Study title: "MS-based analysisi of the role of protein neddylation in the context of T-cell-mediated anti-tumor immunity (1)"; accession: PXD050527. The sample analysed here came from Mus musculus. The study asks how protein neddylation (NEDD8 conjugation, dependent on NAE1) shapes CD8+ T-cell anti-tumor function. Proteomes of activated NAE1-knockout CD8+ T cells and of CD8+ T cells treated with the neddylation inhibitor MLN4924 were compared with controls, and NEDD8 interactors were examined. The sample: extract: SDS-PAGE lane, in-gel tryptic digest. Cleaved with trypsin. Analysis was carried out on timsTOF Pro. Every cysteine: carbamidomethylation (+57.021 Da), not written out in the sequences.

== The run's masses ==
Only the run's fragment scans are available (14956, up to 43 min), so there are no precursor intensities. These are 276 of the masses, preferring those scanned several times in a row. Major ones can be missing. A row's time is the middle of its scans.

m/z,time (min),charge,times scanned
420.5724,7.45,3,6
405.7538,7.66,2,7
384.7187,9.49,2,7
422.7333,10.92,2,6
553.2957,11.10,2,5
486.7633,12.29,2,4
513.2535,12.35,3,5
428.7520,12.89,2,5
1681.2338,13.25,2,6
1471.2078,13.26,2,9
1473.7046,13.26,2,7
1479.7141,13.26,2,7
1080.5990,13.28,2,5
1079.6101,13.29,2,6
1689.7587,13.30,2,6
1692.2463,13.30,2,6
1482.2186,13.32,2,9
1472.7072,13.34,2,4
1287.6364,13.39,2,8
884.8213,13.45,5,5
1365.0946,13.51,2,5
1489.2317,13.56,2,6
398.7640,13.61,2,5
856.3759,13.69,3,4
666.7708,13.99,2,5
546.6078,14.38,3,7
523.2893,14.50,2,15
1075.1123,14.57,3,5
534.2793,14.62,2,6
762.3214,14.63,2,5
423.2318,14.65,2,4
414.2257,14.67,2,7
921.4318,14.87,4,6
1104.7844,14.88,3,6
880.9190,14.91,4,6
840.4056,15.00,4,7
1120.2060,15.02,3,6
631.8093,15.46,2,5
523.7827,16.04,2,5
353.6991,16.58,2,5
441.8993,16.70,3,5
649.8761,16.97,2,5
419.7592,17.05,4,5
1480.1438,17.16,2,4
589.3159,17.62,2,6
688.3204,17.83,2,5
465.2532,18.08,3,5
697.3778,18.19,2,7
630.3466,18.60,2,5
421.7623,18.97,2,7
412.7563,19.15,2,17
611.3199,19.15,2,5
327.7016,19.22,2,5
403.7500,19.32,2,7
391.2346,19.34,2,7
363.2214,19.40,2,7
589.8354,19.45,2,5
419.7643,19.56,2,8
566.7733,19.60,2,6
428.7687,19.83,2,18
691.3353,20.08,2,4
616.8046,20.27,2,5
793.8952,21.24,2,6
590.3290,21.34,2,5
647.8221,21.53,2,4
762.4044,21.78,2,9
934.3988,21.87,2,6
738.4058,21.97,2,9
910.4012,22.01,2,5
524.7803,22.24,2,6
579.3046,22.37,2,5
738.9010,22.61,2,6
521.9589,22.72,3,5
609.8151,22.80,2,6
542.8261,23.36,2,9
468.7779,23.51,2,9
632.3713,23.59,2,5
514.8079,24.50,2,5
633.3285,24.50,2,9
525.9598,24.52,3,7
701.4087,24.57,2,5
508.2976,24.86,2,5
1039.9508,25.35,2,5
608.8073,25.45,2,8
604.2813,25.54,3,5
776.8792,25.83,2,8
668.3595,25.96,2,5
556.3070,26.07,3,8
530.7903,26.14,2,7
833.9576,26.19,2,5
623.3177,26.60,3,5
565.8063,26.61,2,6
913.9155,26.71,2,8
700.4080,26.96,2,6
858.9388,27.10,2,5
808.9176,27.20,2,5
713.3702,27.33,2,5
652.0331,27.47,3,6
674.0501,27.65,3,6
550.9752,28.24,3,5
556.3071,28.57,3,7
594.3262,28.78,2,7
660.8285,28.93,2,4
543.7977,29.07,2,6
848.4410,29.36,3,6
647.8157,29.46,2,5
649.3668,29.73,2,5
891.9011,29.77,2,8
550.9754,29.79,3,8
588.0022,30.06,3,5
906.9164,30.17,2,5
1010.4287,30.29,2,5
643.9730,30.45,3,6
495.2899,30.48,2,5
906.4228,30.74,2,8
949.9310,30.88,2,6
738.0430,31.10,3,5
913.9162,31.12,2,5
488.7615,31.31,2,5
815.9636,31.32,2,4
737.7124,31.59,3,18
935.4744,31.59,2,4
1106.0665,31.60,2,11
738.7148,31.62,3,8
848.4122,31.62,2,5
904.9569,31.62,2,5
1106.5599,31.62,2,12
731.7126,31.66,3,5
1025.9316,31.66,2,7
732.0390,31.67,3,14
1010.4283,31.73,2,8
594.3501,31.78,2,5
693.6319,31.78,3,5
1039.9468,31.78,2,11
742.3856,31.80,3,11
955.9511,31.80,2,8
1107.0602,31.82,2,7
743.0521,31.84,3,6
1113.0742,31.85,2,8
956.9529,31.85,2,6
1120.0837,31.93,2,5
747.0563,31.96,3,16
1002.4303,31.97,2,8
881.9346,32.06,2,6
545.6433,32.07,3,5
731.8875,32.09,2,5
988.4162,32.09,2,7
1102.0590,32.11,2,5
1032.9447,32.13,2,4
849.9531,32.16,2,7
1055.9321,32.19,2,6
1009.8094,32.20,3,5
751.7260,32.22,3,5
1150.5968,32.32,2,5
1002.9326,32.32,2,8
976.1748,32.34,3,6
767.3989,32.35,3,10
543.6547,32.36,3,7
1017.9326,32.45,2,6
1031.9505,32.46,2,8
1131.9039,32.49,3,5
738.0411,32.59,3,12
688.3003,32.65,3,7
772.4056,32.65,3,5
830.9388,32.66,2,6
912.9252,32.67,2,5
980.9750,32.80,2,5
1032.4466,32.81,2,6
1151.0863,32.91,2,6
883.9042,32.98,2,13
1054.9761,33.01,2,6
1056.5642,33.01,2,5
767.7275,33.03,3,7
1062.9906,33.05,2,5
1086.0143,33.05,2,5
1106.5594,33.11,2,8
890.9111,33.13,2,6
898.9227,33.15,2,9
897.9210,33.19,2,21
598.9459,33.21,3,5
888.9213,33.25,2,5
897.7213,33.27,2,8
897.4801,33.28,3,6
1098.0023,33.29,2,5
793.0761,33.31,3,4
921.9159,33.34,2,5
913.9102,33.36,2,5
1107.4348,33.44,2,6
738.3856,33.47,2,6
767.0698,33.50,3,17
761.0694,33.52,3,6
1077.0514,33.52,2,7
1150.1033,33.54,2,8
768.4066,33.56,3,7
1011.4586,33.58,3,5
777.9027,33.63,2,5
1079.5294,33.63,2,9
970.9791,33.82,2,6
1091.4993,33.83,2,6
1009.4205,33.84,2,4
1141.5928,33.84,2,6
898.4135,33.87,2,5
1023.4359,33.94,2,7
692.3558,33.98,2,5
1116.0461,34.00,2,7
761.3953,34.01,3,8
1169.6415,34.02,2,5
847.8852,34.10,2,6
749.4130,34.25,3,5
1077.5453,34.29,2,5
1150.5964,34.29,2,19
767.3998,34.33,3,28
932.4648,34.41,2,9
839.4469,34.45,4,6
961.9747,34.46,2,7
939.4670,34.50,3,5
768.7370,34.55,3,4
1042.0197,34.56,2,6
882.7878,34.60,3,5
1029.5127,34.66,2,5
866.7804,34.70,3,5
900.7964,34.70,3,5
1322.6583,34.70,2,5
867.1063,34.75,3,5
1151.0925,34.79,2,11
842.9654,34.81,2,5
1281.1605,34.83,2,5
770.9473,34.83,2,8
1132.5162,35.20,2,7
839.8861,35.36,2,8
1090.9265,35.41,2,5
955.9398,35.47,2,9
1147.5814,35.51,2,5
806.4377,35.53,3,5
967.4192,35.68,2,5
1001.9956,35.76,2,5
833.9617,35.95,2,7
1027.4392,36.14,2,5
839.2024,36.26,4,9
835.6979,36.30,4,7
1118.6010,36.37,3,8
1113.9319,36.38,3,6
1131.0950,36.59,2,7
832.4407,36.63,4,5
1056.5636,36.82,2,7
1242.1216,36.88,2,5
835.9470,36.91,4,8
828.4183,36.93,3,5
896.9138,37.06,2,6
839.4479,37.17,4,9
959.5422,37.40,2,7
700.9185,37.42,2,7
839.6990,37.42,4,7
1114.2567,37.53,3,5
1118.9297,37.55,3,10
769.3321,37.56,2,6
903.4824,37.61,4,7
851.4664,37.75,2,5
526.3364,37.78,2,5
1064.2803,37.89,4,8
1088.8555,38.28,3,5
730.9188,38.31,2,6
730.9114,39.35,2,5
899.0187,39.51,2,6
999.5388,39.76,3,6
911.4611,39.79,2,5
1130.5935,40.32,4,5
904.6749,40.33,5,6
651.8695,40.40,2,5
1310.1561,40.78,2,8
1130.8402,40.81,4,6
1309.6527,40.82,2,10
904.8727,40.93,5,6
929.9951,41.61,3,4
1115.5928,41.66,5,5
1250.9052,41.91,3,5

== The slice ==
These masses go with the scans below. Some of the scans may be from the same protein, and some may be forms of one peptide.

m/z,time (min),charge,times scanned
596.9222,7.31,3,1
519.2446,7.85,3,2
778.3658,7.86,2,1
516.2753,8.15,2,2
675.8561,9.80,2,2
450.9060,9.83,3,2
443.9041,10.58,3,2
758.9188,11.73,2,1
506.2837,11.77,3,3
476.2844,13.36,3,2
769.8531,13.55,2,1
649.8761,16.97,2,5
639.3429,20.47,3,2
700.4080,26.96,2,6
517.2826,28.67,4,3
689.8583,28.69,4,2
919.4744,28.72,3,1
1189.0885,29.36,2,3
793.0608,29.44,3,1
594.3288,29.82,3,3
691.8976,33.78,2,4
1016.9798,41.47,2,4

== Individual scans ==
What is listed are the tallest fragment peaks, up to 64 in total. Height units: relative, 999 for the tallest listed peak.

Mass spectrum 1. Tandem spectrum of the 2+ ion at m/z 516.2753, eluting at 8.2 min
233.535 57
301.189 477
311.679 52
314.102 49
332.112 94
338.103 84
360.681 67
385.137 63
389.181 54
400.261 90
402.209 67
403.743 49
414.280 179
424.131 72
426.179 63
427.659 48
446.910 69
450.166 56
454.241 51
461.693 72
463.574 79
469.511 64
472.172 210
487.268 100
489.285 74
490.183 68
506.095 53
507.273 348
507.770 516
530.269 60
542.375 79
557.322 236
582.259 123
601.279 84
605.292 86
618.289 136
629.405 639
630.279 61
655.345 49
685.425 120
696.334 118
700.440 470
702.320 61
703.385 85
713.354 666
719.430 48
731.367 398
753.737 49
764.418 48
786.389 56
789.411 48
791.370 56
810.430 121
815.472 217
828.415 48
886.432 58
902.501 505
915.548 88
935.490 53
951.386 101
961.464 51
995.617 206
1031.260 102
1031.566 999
Peak identities: 301.189 y3; 314.102 b3-H2O; 332.112 b3; 385.137 b4-H2O; 400.261 int(ASKI); 414.280 y4; 472.172 b5-H2O; 490.183 b5; 507.273 parent-H2O(2+); 507.770 parent-NH3(2+); 542.375 y5; 618.289 b6; 629.405 y6; 700.440 y7; 713.354 b7-H2O; 731.367 b7; 815.472 y8; 828.415 b8; 902.501 y9
Hits:
1. ESDASKIPGK | high, 99%
Protein: Kinectin (Ktn1, Q61595)

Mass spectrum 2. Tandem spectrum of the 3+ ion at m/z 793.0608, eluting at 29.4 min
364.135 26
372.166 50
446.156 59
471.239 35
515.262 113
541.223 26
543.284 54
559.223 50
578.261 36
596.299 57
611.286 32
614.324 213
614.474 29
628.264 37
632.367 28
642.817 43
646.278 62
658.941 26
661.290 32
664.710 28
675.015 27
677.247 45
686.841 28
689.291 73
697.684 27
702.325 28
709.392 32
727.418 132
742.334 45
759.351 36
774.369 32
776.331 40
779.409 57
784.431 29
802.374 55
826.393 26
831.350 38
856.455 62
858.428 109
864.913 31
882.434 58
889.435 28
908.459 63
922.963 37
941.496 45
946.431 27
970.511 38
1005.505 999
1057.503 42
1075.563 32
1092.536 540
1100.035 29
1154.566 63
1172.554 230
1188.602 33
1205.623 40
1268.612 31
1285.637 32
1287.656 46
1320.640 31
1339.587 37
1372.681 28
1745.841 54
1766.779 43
Peak identities: 446.156 int(ENSD); 515.262 b6; 596.299 b7-H2O; 614.324 b7; 632.367 y6; 689.291 int(PEM[+15.9949]SEV); 709.392 b8-H2O; 727.418 b8; 779.409 y7; 856.455 b9; 882.434 y16(2+); 908.459 y8; 922.963 y17-H2O(2+); 970.511 b10; 1005.505 y9; 1092.536 y10; 1154.566 b12-H2O; 1172.554 b12; 1188.602 y11-NH3; 1205.623 y11; 1268.612 b13-NH3; 1285.637 b13; 1320.640 y12; 1372.681 b14; 1745.841 y16-H2O
Hits:
1. AAGDTVVIENSDISPEM[+15.9949]SEVIGK | fairly high, 90%
Protein: a variant or close relative of Kinectin (Ktn1, Q61595)

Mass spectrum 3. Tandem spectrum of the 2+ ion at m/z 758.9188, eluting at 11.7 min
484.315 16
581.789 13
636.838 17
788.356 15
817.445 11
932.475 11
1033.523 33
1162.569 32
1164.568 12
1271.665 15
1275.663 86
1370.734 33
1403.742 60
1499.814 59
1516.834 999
Peak identities: 484.315 b4; 581.789 y10(2+); 817.445 y7; 932.475 y8; 1033.523 y9; 1162.569 y10; 1271.665 b11; 1275.663 y11; 1370.734 b12; 1403.742 y12; 1516.834 parent
Hits:
1. LKIETDKENAEVK | high, 99%
Protein: Kinectin (Ktn1, Q61595)

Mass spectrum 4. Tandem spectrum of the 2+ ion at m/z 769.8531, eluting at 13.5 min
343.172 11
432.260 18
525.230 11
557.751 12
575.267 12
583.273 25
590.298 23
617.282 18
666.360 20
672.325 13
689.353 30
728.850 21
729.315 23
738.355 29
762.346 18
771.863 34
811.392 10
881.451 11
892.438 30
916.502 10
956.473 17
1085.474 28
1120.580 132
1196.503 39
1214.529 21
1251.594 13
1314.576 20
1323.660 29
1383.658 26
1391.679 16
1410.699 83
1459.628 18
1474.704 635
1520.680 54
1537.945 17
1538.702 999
Peak identities: 432.260 y3; 583.273 b5; 1085.474 y8; 1196.503 y9-NH3; 1314.576 y10
Hits:
1. [-17.0265]-QLTQEM[+15.9949]M[+15.9949]TEKER | fairly high, 90%
Protein: a variant or close relative of Kinectin (Ktn1, Q61595)

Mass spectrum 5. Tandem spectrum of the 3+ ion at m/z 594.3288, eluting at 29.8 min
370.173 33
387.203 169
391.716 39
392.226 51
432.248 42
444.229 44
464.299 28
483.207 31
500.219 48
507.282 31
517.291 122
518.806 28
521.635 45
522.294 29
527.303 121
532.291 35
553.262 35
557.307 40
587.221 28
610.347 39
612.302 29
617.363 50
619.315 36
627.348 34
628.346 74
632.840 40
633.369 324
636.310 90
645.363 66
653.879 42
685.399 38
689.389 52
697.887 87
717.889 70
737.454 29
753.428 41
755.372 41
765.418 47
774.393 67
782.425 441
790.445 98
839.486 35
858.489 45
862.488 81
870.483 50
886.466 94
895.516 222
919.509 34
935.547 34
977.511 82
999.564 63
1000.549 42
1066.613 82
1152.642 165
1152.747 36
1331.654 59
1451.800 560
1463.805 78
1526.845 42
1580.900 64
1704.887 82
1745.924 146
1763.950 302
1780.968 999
Peak identities: 370.173 b4-NH3; 387.203 b4; 391.716 y6(2+); 517.291 y4; 527.303 y14(3+); 612.302 b6-NH3; 627.348 y5-H2O; 628.346 y5-NH3; 632.840 b12(2+); 633.369 y11(2+); 645.363 y5; 689.389 b13(2+); 697.887 y12(2+); 717.889 y13-NH3(2+); 753.428 b14(2+); 755.372 b8-H2O; 782.425 y6; 790.445 y14(2+); 886.466 b9; 895.516 y7; 999.564 b10; 1152.642 y10; 1451.800 y13; 1780.968 parent
Hits:
1. SNKGELSGLLHQLQEK | high, 99%
Protein: Kinectin (Ktn1, Q61595)

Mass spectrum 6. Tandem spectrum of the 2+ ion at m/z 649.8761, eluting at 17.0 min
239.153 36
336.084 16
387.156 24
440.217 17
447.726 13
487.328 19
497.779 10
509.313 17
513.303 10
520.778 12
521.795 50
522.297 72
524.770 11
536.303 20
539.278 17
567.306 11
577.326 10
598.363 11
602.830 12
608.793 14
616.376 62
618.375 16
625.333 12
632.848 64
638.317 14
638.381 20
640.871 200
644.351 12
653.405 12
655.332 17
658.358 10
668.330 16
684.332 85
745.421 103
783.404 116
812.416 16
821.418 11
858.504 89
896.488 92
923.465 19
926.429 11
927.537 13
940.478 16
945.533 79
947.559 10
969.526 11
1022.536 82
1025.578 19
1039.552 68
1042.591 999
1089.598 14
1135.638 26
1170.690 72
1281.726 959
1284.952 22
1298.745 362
Peak identities: 239.153 b2-H2O; 387.156 int(EEQ); 487.328 y4; 521.795 y9(2+); 577.326 y10-NH3(2+); 598.363 y5-H2O; 616.376 y5; 640.871 parent-H2O(2+); 745.421 y6; 812.416 b7; 858.504 y7; 923.465 b8-NH3; 927.537 y8-H2O; 940.478 b8; 945.533 y8; 1022.536 b9-NH3; 1025.578 y9-NH3; 1039.552 b9; 1042.591 y9; 1170.690 y10; 1298.745 parent
Hits:
1. QKPSLEEQVIK | high, 99%
Protein: Kinectin (Ktn1, Q61595)

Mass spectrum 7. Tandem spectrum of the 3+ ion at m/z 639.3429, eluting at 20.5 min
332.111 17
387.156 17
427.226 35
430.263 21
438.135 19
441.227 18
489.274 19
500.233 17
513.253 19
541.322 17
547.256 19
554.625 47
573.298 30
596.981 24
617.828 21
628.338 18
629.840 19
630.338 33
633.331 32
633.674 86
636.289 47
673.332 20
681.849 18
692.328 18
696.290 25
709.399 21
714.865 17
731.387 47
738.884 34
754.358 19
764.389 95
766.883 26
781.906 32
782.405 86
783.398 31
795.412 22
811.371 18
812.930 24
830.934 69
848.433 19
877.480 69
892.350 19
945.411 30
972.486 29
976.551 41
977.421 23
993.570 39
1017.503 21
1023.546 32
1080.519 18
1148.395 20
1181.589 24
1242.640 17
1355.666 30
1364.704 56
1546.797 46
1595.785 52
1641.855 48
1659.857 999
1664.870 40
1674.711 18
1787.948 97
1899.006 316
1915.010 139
Peak identities: 332.111 int(ESD); 387.156 int(EEQ); 427.226 int(PSLE); 633.331 parent-H2O(3+); 633.674 parent-NH3(3+); 636.289 y6; 673.332 y12-NH3(2+); 681.849 y12(2+); 764.389 y7; 781.906 y14(2+); 877.480 y8; 976.551 y9; 1641.855 y15-H2O; 1659.857 y15; 1664.870 b15-H2O; 1787.948 y16
Hits:
1. QKPSLEEQVIKESDASK | fairly high, 90%
Protein: Kinectin (Ktn1, Q61595)

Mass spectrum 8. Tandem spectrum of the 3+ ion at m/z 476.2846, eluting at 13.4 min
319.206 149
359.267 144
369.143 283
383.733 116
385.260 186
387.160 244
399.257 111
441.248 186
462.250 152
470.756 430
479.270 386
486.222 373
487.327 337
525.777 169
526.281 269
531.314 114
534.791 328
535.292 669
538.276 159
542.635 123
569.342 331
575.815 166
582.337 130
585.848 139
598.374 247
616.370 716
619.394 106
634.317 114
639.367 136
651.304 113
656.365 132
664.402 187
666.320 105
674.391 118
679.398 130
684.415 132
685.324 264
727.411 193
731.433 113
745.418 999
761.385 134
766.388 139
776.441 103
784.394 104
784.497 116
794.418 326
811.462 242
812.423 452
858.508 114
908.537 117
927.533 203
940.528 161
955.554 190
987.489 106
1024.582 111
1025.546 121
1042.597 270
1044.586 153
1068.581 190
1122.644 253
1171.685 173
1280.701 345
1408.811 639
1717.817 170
Relative to scan 6, this peptide measures about 128.09 Da heavier. Shared peaks include scan 6's y4, y5, y6, y7 and y9. Shifted by that mass, divided by the ion's charge: scan 6's b7 to 940.528 (b8 here), b8 to 1068.581 (b9 here), y9(2+) to 585.848 (y10(2+) here).
Peak identities: 359.267 y3; 385.260 b3; 441.248 int(QKPS); 462.250 b8-NH3(2+); 470.756 b8(2+); 486.222 int(EEQV); 487.327 y4; 525.777 b9-H2O(2+); 526.281 b9-NH3(2+); 534.791 b9(2+); 569.342 b5; 575.815 b10-NH3(2+); 585.848 y10(2+); 616.370 y5; 664.402 b6-H2O; 727.411 y6-H2O; 745.418 y6; 811.462 b7; 858.508 y7; 927.533 y8-H2O; 940.528 b8; 1024.582 y9-H2O; 1025.546 y9-NH3; 1042.597 y9; 1068.581 b9; 1280.701 b11
Hits:
1. KQKPSLEEQVIK | high, 99%
Protein: Kinectin (Ktn1, Q61595)

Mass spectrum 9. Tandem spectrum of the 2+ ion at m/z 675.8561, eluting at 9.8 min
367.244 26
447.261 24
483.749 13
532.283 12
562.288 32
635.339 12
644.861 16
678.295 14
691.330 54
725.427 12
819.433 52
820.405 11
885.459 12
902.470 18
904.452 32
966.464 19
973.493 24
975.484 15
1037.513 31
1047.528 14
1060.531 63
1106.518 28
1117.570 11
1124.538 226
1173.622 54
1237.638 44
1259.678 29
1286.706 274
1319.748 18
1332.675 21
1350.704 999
Peak identities: 367.244 b4-H2O; 447.261 y5; 532.283 b5; 562.288 y6; 691.330 y7; 725.427 b7-CH4SO; 819.433 y8; 902.470 y9-CH4SO; 904.452 b8; 966.464 y9; 975.484 b9; 1037.513 y10; 1060.531 y11-CH4SO; 1106.518 y11-H2O; 1117.570 b11; 1124.538 y11; 1173.622 y12-CH4SO; 1237.638 y12; 1350.704 parent
Hits:
1. LLSAM[+15.9949]KEDAAASK | high, 99%
Protein: Kinectin (Ktn1, Q61595)

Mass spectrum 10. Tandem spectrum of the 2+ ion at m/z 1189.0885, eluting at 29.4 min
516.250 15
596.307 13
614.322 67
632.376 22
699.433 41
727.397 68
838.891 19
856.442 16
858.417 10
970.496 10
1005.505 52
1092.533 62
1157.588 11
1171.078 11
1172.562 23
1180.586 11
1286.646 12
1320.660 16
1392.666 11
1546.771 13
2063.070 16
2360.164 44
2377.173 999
Same neutral mass as scan 2, at another charge and at about the same time. Recurring here: scan 2's b7, b9, b10, b12, y6, y9, y10 and y12.
Peak identities: 596.307 b7-H2O; 614.322 b7; 632.376 y6; 727.397 b8; 856.442 b9; 970.496 b10; 1005.505 y9; 1092.533 y10; 1172.562 b12; 1180.586 parent-NH3(2+); 1320.660 y12; 2063.070 y19; 2377.173 parent
Hits:
1. AAGDTVVIENSDISPEM[+15.9949]SEVIGK | fairly high, 90%
Protein: a variant or close relative of Kinectin (Ktn1, Q61595)

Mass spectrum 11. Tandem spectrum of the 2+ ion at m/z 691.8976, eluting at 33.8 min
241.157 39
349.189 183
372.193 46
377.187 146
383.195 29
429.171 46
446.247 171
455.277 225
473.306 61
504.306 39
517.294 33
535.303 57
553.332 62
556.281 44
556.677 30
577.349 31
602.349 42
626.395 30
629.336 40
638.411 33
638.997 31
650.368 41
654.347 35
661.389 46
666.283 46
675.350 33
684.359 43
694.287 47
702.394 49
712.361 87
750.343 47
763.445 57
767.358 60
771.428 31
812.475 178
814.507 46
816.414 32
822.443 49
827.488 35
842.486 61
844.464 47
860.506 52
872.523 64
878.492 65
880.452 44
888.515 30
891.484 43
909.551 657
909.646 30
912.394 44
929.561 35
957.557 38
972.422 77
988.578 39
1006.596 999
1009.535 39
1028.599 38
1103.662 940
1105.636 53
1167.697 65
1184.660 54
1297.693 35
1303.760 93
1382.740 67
Peak identities: 349.189 a4; 377.187 b4; 455.277 y9(2+); 473.306 y5; 602.349 y6; 812.475 y8; 909.551 y9; 988.578 y10-H2O; 1006.596 y10; 1103.662 y11
Hits:
1. [-17.0265]-QPAPPPPLEAAALK | fairly high, 90%
Protein: Kinectin (Ktn1, Q61595)

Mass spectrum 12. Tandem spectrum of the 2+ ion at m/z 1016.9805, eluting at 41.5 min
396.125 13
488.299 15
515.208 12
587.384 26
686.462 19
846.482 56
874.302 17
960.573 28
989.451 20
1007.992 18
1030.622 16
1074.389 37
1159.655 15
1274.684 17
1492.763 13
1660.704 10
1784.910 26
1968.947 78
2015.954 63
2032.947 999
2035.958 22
Peak identities: 396.125 b3; 587.384 y5; 686.462 y6; 846.482 y7; 874.302 b7; 1007.992 parent-H2O(2+); 1030.622 y9; 1074.389 b9; 1159.655 y10; 1274.684 y11; 1660.704 b14; 2032.947 parent
Hits:
1. TM[+15.9949]M[+15.9949]FSEDEALCVVDLLK | fairly high, 90%
Protein: Kinectin (Ktn1, Q61595)

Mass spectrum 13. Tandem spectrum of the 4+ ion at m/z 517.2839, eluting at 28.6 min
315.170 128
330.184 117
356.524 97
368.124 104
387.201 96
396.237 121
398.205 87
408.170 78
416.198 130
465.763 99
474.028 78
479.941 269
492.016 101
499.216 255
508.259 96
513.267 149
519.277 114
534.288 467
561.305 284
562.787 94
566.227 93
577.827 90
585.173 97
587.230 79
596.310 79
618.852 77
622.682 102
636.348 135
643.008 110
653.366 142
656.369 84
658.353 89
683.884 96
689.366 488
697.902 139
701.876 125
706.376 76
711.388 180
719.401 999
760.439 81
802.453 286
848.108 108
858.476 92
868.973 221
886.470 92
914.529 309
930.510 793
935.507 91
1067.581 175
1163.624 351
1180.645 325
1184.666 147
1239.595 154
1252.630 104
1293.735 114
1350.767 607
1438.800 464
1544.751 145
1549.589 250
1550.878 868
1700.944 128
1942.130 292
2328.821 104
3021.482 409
Compared with scan 5, the neutral mass is about 285.14 Da heavier. The peaks in common include scan 5's b4 and b9. Moved by the same mass, divided by the ion's charge: that scan's y5 to 930.510 (y7 here), y6 to 1067.581 (y8 here), y6(2+) to 534.288 (y8(2+) here), y7 to 1180.645 (y9 here).
Peak identities: 315.170 b6(2+); 330.184 b3; 356.524 y8(3+); 387.201 b4; 465.763 y7(2+); 479.941 y12(3+); 499.216 b5-NH3; 534.288 y8(2+); 561.305 y4; 689.366 y5; 719.401 y12(2+); 802.453 y6; 858.476 a9; 868.973 y15(2+); 886.470 b9; 930.510 y7; 1067.581 y8; 1163.624 y9-NH3; 1180.645 y9; 1293.735 y10; 1350.767 y11; 1550.878 y13
Hits:
1. SNKGELSGLLHQLQEKER | high, 99%
Protein: Kinectin (Ktn1, Q61595)

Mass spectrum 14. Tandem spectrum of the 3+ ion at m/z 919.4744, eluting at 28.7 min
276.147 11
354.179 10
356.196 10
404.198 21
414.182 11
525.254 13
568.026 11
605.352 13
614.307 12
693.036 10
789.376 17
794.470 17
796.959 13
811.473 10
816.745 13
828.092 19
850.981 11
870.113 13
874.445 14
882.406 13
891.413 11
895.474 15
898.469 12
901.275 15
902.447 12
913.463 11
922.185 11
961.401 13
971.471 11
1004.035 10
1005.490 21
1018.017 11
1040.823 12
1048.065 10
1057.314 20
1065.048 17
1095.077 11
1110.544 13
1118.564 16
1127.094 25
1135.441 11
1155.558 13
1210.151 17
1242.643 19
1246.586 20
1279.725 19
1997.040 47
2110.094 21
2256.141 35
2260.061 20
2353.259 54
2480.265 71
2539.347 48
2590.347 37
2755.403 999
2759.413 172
Peak identities: 404.198 b3; 891.413 b15-NH3(2+); 913.463 parent-H2O(3+); 1118.564 y19-H2O(2+); 1279.725 y11; 1997.040 y17
Hits:
1. FQQVQEQM[+15.9949]EAEIAHLKQEN[+0.9840]GILR | very low, 15%
2. FQQVQEQM[+15.9949]EAEIAHLKQENGILR isolated at M+1 | very low, 10%
3. something unlisted | medium, 75%
Protein: Kinectin (Ktn1, Q61595), if the peptide is right

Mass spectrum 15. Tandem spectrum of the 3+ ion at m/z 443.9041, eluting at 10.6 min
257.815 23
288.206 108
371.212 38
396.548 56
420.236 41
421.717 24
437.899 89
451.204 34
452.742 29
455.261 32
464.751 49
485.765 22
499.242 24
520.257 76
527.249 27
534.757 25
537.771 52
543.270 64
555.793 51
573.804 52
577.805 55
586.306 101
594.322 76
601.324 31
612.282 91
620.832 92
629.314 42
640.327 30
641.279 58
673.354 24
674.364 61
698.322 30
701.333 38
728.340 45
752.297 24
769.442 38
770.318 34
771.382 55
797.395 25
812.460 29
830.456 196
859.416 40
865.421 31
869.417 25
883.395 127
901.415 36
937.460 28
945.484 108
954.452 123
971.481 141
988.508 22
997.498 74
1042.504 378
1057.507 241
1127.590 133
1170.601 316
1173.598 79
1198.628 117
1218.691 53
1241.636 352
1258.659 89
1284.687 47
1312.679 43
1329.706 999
Peak identities: 288.206 y2; 396.548 y9(3+); 437.899 parent-H2O(3+); 537.771 y8(2+); 543.270 int(DRDR); 594.322 y9(2+); 620.832 y10-H2O(2+); 674.364 y5; 771.382 b7; 812.460 y6-H2O; 830.456 y6; 945.484 y7; 1042.504 b9; 1057.507 y8-NH3; 1170.601 y9-NH3; 1241.636 y10-NH3; 1258.659 y10
Hits:
1. AALEDRDRDLR | high, 99%
Protein: a variant or close relative of Kinectin (Ktn1, Q61595)

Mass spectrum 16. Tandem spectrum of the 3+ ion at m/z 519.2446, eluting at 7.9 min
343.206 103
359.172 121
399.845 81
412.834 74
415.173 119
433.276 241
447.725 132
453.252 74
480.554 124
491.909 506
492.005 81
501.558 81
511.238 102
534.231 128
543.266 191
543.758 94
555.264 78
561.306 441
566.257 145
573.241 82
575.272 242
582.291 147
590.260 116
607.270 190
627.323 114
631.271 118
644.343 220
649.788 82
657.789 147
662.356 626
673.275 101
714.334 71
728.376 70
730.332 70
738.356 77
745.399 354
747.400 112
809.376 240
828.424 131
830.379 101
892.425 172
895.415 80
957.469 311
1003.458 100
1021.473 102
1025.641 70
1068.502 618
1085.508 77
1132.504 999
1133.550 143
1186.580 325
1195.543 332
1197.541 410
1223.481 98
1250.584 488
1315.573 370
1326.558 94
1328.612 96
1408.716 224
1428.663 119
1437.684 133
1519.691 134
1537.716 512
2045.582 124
Peak identities: 343.206 b3; 453.252 b4-H2O; 534.231 y8-H2O(2+); 561.306 y4; 575.272 y9-CH4SO(2+); 582.291 b5-H2O; 607.270 y9(2+); 644.343 y5-H2O; 657.789 y10(2+); 662.356 y5; 714.334 y11(2+); 809.376 y6; 830.379 b7-CH4SO; 892.425 y7-CH4SO; 1021.473 y8-CH4SO; 1195.543 y9-H2O; 1250.584 y10-CH4SO
Hits:
1. QLTQEM[+15.9949]M[+15.9949]TEKER | high, 99%
Protein: a variant or close relative of Kinectin (Ktn1, Q61595)

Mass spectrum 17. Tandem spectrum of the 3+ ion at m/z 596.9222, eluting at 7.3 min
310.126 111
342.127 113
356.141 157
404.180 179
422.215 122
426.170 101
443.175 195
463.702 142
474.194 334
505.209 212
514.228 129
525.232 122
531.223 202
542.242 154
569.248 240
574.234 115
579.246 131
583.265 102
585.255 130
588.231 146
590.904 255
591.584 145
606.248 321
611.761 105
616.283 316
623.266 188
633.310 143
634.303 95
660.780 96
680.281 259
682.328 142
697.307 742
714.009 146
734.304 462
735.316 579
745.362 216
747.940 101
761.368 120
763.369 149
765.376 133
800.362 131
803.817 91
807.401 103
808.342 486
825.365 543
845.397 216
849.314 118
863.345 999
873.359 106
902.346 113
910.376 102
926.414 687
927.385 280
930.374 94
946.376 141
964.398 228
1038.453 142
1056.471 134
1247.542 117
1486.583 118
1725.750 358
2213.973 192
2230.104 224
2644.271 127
Peak identities: 356.141 b3; 443.175 b4; 474.194 b8-NH3(2+); 542.242 b5-CH4SO; 569.248 y4; 583.265 y9-H2O(2+); 588.231 b5-H2O; 606.248 b5; 680.281 y5-NH3; 697.307 y5; 734.304 b6; 808.342 y6-NH3; 825.365 y6; 863.345 b7; 926.414 y7; 946.376 b8-H2O; 964.398 b8
Hits:
1. M[+15.9949]HASYQETQQMQM[+31.9898]K | low, 50%
2. M[+15.9949]HASYQETQQM[+31.9898]QMK | low, 40%
Protein: Kinectin (Ktn1, Q61595)

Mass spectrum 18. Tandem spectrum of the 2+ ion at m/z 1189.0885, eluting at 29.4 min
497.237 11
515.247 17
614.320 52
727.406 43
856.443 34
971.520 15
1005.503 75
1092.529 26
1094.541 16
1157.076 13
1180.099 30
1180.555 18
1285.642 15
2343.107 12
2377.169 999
The same precursor as scan 10 and at about the same time. Shared peaks include scan 10's b7, b8, b9, y9 and y10.
Peak identities: 497.237 b6-H2O; 515.247 b6; 614.320 b7; 727.406 b8; 856.443 b9; 1005.503 y9; 1092.529 y10; 1180.099 parent-H2O(2+); 1180.555 parent-NH3(2+); 1285.642 b13; 2377.169 parent
Hits:
1. AAGDTVVIENSDISPEM[+15.9949]SEVIGK | fairly high, 90%
Protein: a variant or close relative of Kinectin (Ktn1, Q61595)

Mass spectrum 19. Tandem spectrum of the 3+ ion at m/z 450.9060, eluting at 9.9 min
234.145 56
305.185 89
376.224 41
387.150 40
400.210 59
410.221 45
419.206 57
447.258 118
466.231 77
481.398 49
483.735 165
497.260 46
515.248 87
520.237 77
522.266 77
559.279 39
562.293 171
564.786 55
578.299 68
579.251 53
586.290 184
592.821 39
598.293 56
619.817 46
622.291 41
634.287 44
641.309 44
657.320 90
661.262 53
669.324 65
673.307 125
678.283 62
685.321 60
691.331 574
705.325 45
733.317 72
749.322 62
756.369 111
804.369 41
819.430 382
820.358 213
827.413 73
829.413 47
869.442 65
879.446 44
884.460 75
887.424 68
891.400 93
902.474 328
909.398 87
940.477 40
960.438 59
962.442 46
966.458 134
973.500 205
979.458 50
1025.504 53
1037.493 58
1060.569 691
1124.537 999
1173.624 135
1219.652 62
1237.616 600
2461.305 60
The same neutral mass as scan 9, at another charge and at about the same time. Recurring here: that scan's y5, y6, y7, y8, y9, y10, y11 and y12.
Peak identities: 234.145 y2; 305.185 y3; 376.224 y4; 410.221 y8(2+); 447.258 y5; 483.735 y9(2+); 515.248 b10-NH3(2+); 559.279 b11(2+); 562.293 y6; 673.307 y7-H2O; 691.331 y7; 819.430 y8; 887.424 b8-NH3; 966.458 y9; 973.500 y10-CH4SO; 1037.493 y10; 1124.537 y11; 1173.624 y12-CH4SO; 1237.616 y12
Hits:
1. LLSAM[+15.9949]KEDAAASK | high, 99%
Protein: Kinectin (Ktn1, Q61595)

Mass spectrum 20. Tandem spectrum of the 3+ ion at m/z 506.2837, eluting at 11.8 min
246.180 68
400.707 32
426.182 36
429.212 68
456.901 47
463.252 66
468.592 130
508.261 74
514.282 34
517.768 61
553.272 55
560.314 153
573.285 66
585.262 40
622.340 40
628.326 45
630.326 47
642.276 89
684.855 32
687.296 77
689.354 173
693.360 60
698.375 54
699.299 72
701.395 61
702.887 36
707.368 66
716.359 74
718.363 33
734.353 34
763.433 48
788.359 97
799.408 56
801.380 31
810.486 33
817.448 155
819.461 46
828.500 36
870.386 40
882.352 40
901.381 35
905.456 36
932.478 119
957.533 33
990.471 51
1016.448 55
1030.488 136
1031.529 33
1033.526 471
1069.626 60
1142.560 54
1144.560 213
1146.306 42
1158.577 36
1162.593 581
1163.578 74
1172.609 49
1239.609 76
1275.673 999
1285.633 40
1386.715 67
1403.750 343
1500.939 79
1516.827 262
Same neutral mass as scan 3, at another charge and at about the same time. Shared peaks include scan 3's y7, y8, y9 and y12.
Peak identities: 468.592 y12(3+); 508.261 y9-H2O(2+); 560.314 y5; 689.354 y6; 810.486 b7-H2O; 817.448 y7; 932.478 y8; 957.533 b8; 1033.526 y9; 1144.560 y10-H2O; 1386.715 y12-NH3; 1403.750 y12; 1516.827 parent
Hits:
1. LKIETDKENAEVK | high, 99%
Protein: Kinectin (Ktn1, Q61595)

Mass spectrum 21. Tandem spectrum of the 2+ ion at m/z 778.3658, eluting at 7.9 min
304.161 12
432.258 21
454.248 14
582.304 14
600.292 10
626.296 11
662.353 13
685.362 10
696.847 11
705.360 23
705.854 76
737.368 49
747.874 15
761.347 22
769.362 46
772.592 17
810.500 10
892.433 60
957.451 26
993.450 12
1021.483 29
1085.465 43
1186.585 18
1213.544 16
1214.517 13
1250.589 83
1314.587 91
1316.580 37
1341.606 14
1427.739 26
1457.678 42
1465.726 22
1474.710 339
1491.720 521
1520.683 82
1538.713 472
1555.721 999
Compared with scan 4, this peptide measures about 17.03 Da heavier. Shared peaks include that scan's y3, y8 and y10. Moved by the same mass: scan 4's b5 to 600.292.
Peak identities: 304.161 y2; 432.258 y3; 600.292 b5; 662.353 y5; 769.362 parent-H2O(2+); 1085.465 y8; 1314.587 y10; 1555.721 parent
Hits:
1. QLTQEM[+15.9949]M[+15.9949]TEKER | fairly high, 90%
Protein: a variant or close relative of Kinectin (Ktn1, Q61595)

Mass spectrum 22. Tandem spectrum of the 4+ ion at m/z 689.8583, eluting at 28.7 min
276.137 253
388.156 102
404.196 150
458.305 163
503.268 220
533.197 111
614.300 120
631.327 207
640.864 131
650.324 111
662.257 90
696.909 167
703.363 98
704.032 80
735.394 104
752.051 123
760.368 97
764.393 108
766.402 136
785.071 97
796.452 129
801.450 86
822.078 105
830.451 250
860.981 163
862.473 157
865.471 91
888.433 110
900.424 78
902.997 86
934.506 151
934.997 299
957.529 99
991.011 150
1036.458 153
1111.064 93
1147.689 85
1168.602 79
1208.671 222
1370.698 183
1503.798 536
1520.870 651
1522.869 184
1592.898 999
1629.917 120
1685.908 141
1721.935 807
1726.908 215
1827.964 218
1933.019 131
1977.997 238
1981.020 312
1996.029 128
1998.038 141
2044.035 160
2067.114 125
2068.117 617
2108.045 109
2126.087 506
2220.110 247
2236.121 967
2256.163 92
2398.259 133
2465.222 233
Peak identities: 276.137 b2; 404.196 b3; 458.305 y4; 503.268 b4; 614.300 b5-NH3; 631.327 b5; 696.909 y12(2+); 752.051 y19(3+); 760.368 b6; 785.071 y20(3+); 830.451 y7; 888.433 b7; 902.997 y16-CH4SO(2+); 934.997 y16(2+); 1168.602 y20-NH3(2+); 1208.671 y10; 1592.898 y14; 1721.935 y15; 2108.045 y18-H2O; 2126.087 y18; 2236.121 y19-H2O
Hits:
1. FQQVQEQM[+15.9949]EAEIAHLKQEN[+0.9840]GILR | fairly high, 90%
Protein: Kinectin (Ktn1, Q61595)

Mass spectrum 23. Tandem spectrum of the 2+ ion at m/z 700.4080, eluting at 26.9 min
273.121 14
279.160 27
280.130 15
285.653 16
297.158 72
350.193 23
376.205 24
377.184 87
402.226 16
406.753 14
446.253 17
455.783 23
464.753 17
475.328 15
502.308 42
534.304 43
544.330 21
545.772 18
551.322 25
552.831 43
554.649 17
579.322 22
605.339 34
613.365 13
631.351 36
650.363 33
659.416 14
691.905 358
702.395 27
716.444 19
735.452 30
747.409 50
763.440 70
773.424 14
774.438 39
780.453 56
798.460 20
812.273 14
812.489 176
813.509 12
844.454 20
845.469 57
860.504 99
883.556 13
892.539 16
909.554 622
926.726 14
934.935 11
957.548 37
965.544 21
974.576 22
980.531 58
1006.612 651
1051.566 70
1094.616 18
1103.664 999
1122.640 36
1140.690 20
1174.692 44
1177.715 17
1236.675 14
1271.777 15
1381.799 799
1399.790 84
Against scan 11, the neutral mass is about 17.02 Da heavier. The peaks in common include that scan's y8, y9, y10 and y11.
Peak identities: 280.130 b3-NH3; 297.158 b3; 376.205 b4-H2O; 377.184 b4-NH3; 406.753 y8(2+); 502.308 int(PPPPL); 579.322 int(PPLEAA); 605.339 int(PPPLEA); 631.351 int(PPPPLE); 691.905 parent-NH3(2+); 780.453 b8-H2O; 798.460 b8; 812.489 y8; 892.539 y9-NH3; 909.554 y9; 980.531 b10-H2O; 1006.612 y10; 1051.566 b11-H2O; 1103.664 y11; 1174.692 y12; 1236.675 b13-NH3; 1271.777 y13
Hits:
1. QPAPPPPLEAAALK | fairly high, 90%
Protein: Kinectin (Ktn1, Q61595)

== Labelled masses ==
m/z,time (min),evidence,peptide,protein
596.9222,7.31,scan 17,M[+15.9949]HASYQETQQMQM[+31.9898]K (site uncertain),Ktn1
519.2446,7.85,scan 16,QLTQEM[+15.9949]M[+15.9949]TEKER,a variant or close relative of Ktn1
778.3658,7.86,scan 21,QLTQEM[+15.9949]M[+15.9949]TEKER,a variant or close relative of Ktn1
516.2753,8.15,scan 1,ESDASKIPGK,Ktn1
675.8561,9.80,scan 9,LLSAM[+15.9949]KEDAAASK,Ktn1
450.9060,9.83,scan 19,LLSAM[+15.9949]KEDAAASK,Ktn1
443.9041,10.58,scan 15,AALEDRDRDLR,a variant or close relative of Ktn1
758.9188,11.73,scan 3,LKIETDKENAEVK,Ktn1
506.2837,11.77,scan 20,LKIETDKENAEVK,Ktn1
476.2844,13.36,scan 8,KQKPSLEEQVIK,Ktn1
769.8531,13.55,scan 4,[-17.0265]-QLTQEM[+15.9949]M[+15.9949]TEKER,a variant or close relative of Ktn1
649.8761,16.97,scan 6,QKPSLEEQVIK,Ktn1
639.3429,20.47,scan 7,QKPSLEEQVIKESDASK,Ktn1
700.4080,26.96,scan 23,QPAPPPPLEAAALK,Ktn1
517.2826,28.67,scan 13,SNKGELSGLLHQLQEKER,Ktn1
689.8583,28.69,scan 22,FQQVQEQM[+15.9949]EAEIAHLKQEN[+0.9840]GILR,Ktn1
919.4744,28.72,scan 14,FQQVQEQM[+15.9949]EAEIAHLKQEN[+0.9840]GILR (only a guess),"Ktn1, if the peptide is right"
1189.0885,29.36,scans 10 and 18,AAGDTVVIENSDISPEM[+15.9949]SEVIGK,a variant or close relative of Ktn1
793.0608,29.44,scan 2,AAGDTVVIENSDISPEM[+15.9949]SEVIGK,a variant or close relative of Ktn1
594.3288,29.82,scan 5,SNKGELSGLLHQLQEK,Ktn1
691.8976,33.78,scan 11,[-17.0265]-QPAPPPPLEAAALK,Ktn1
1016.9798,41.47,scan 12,TM[+15.9949]M[+15.9949]FSEDEALCVVDLLK,Ktn1

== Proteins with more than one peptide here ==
- Scans 1, 2, 3, 4, 5, 6, 7, 8, 9, 10, 11, 12, 13, 15, 16, 17, 18, 19, 20, 21, 22 and 23: 15 peptides of Kinectin (Ktn1, Q61595) or of its close relatives. Scan 14 may belong here too.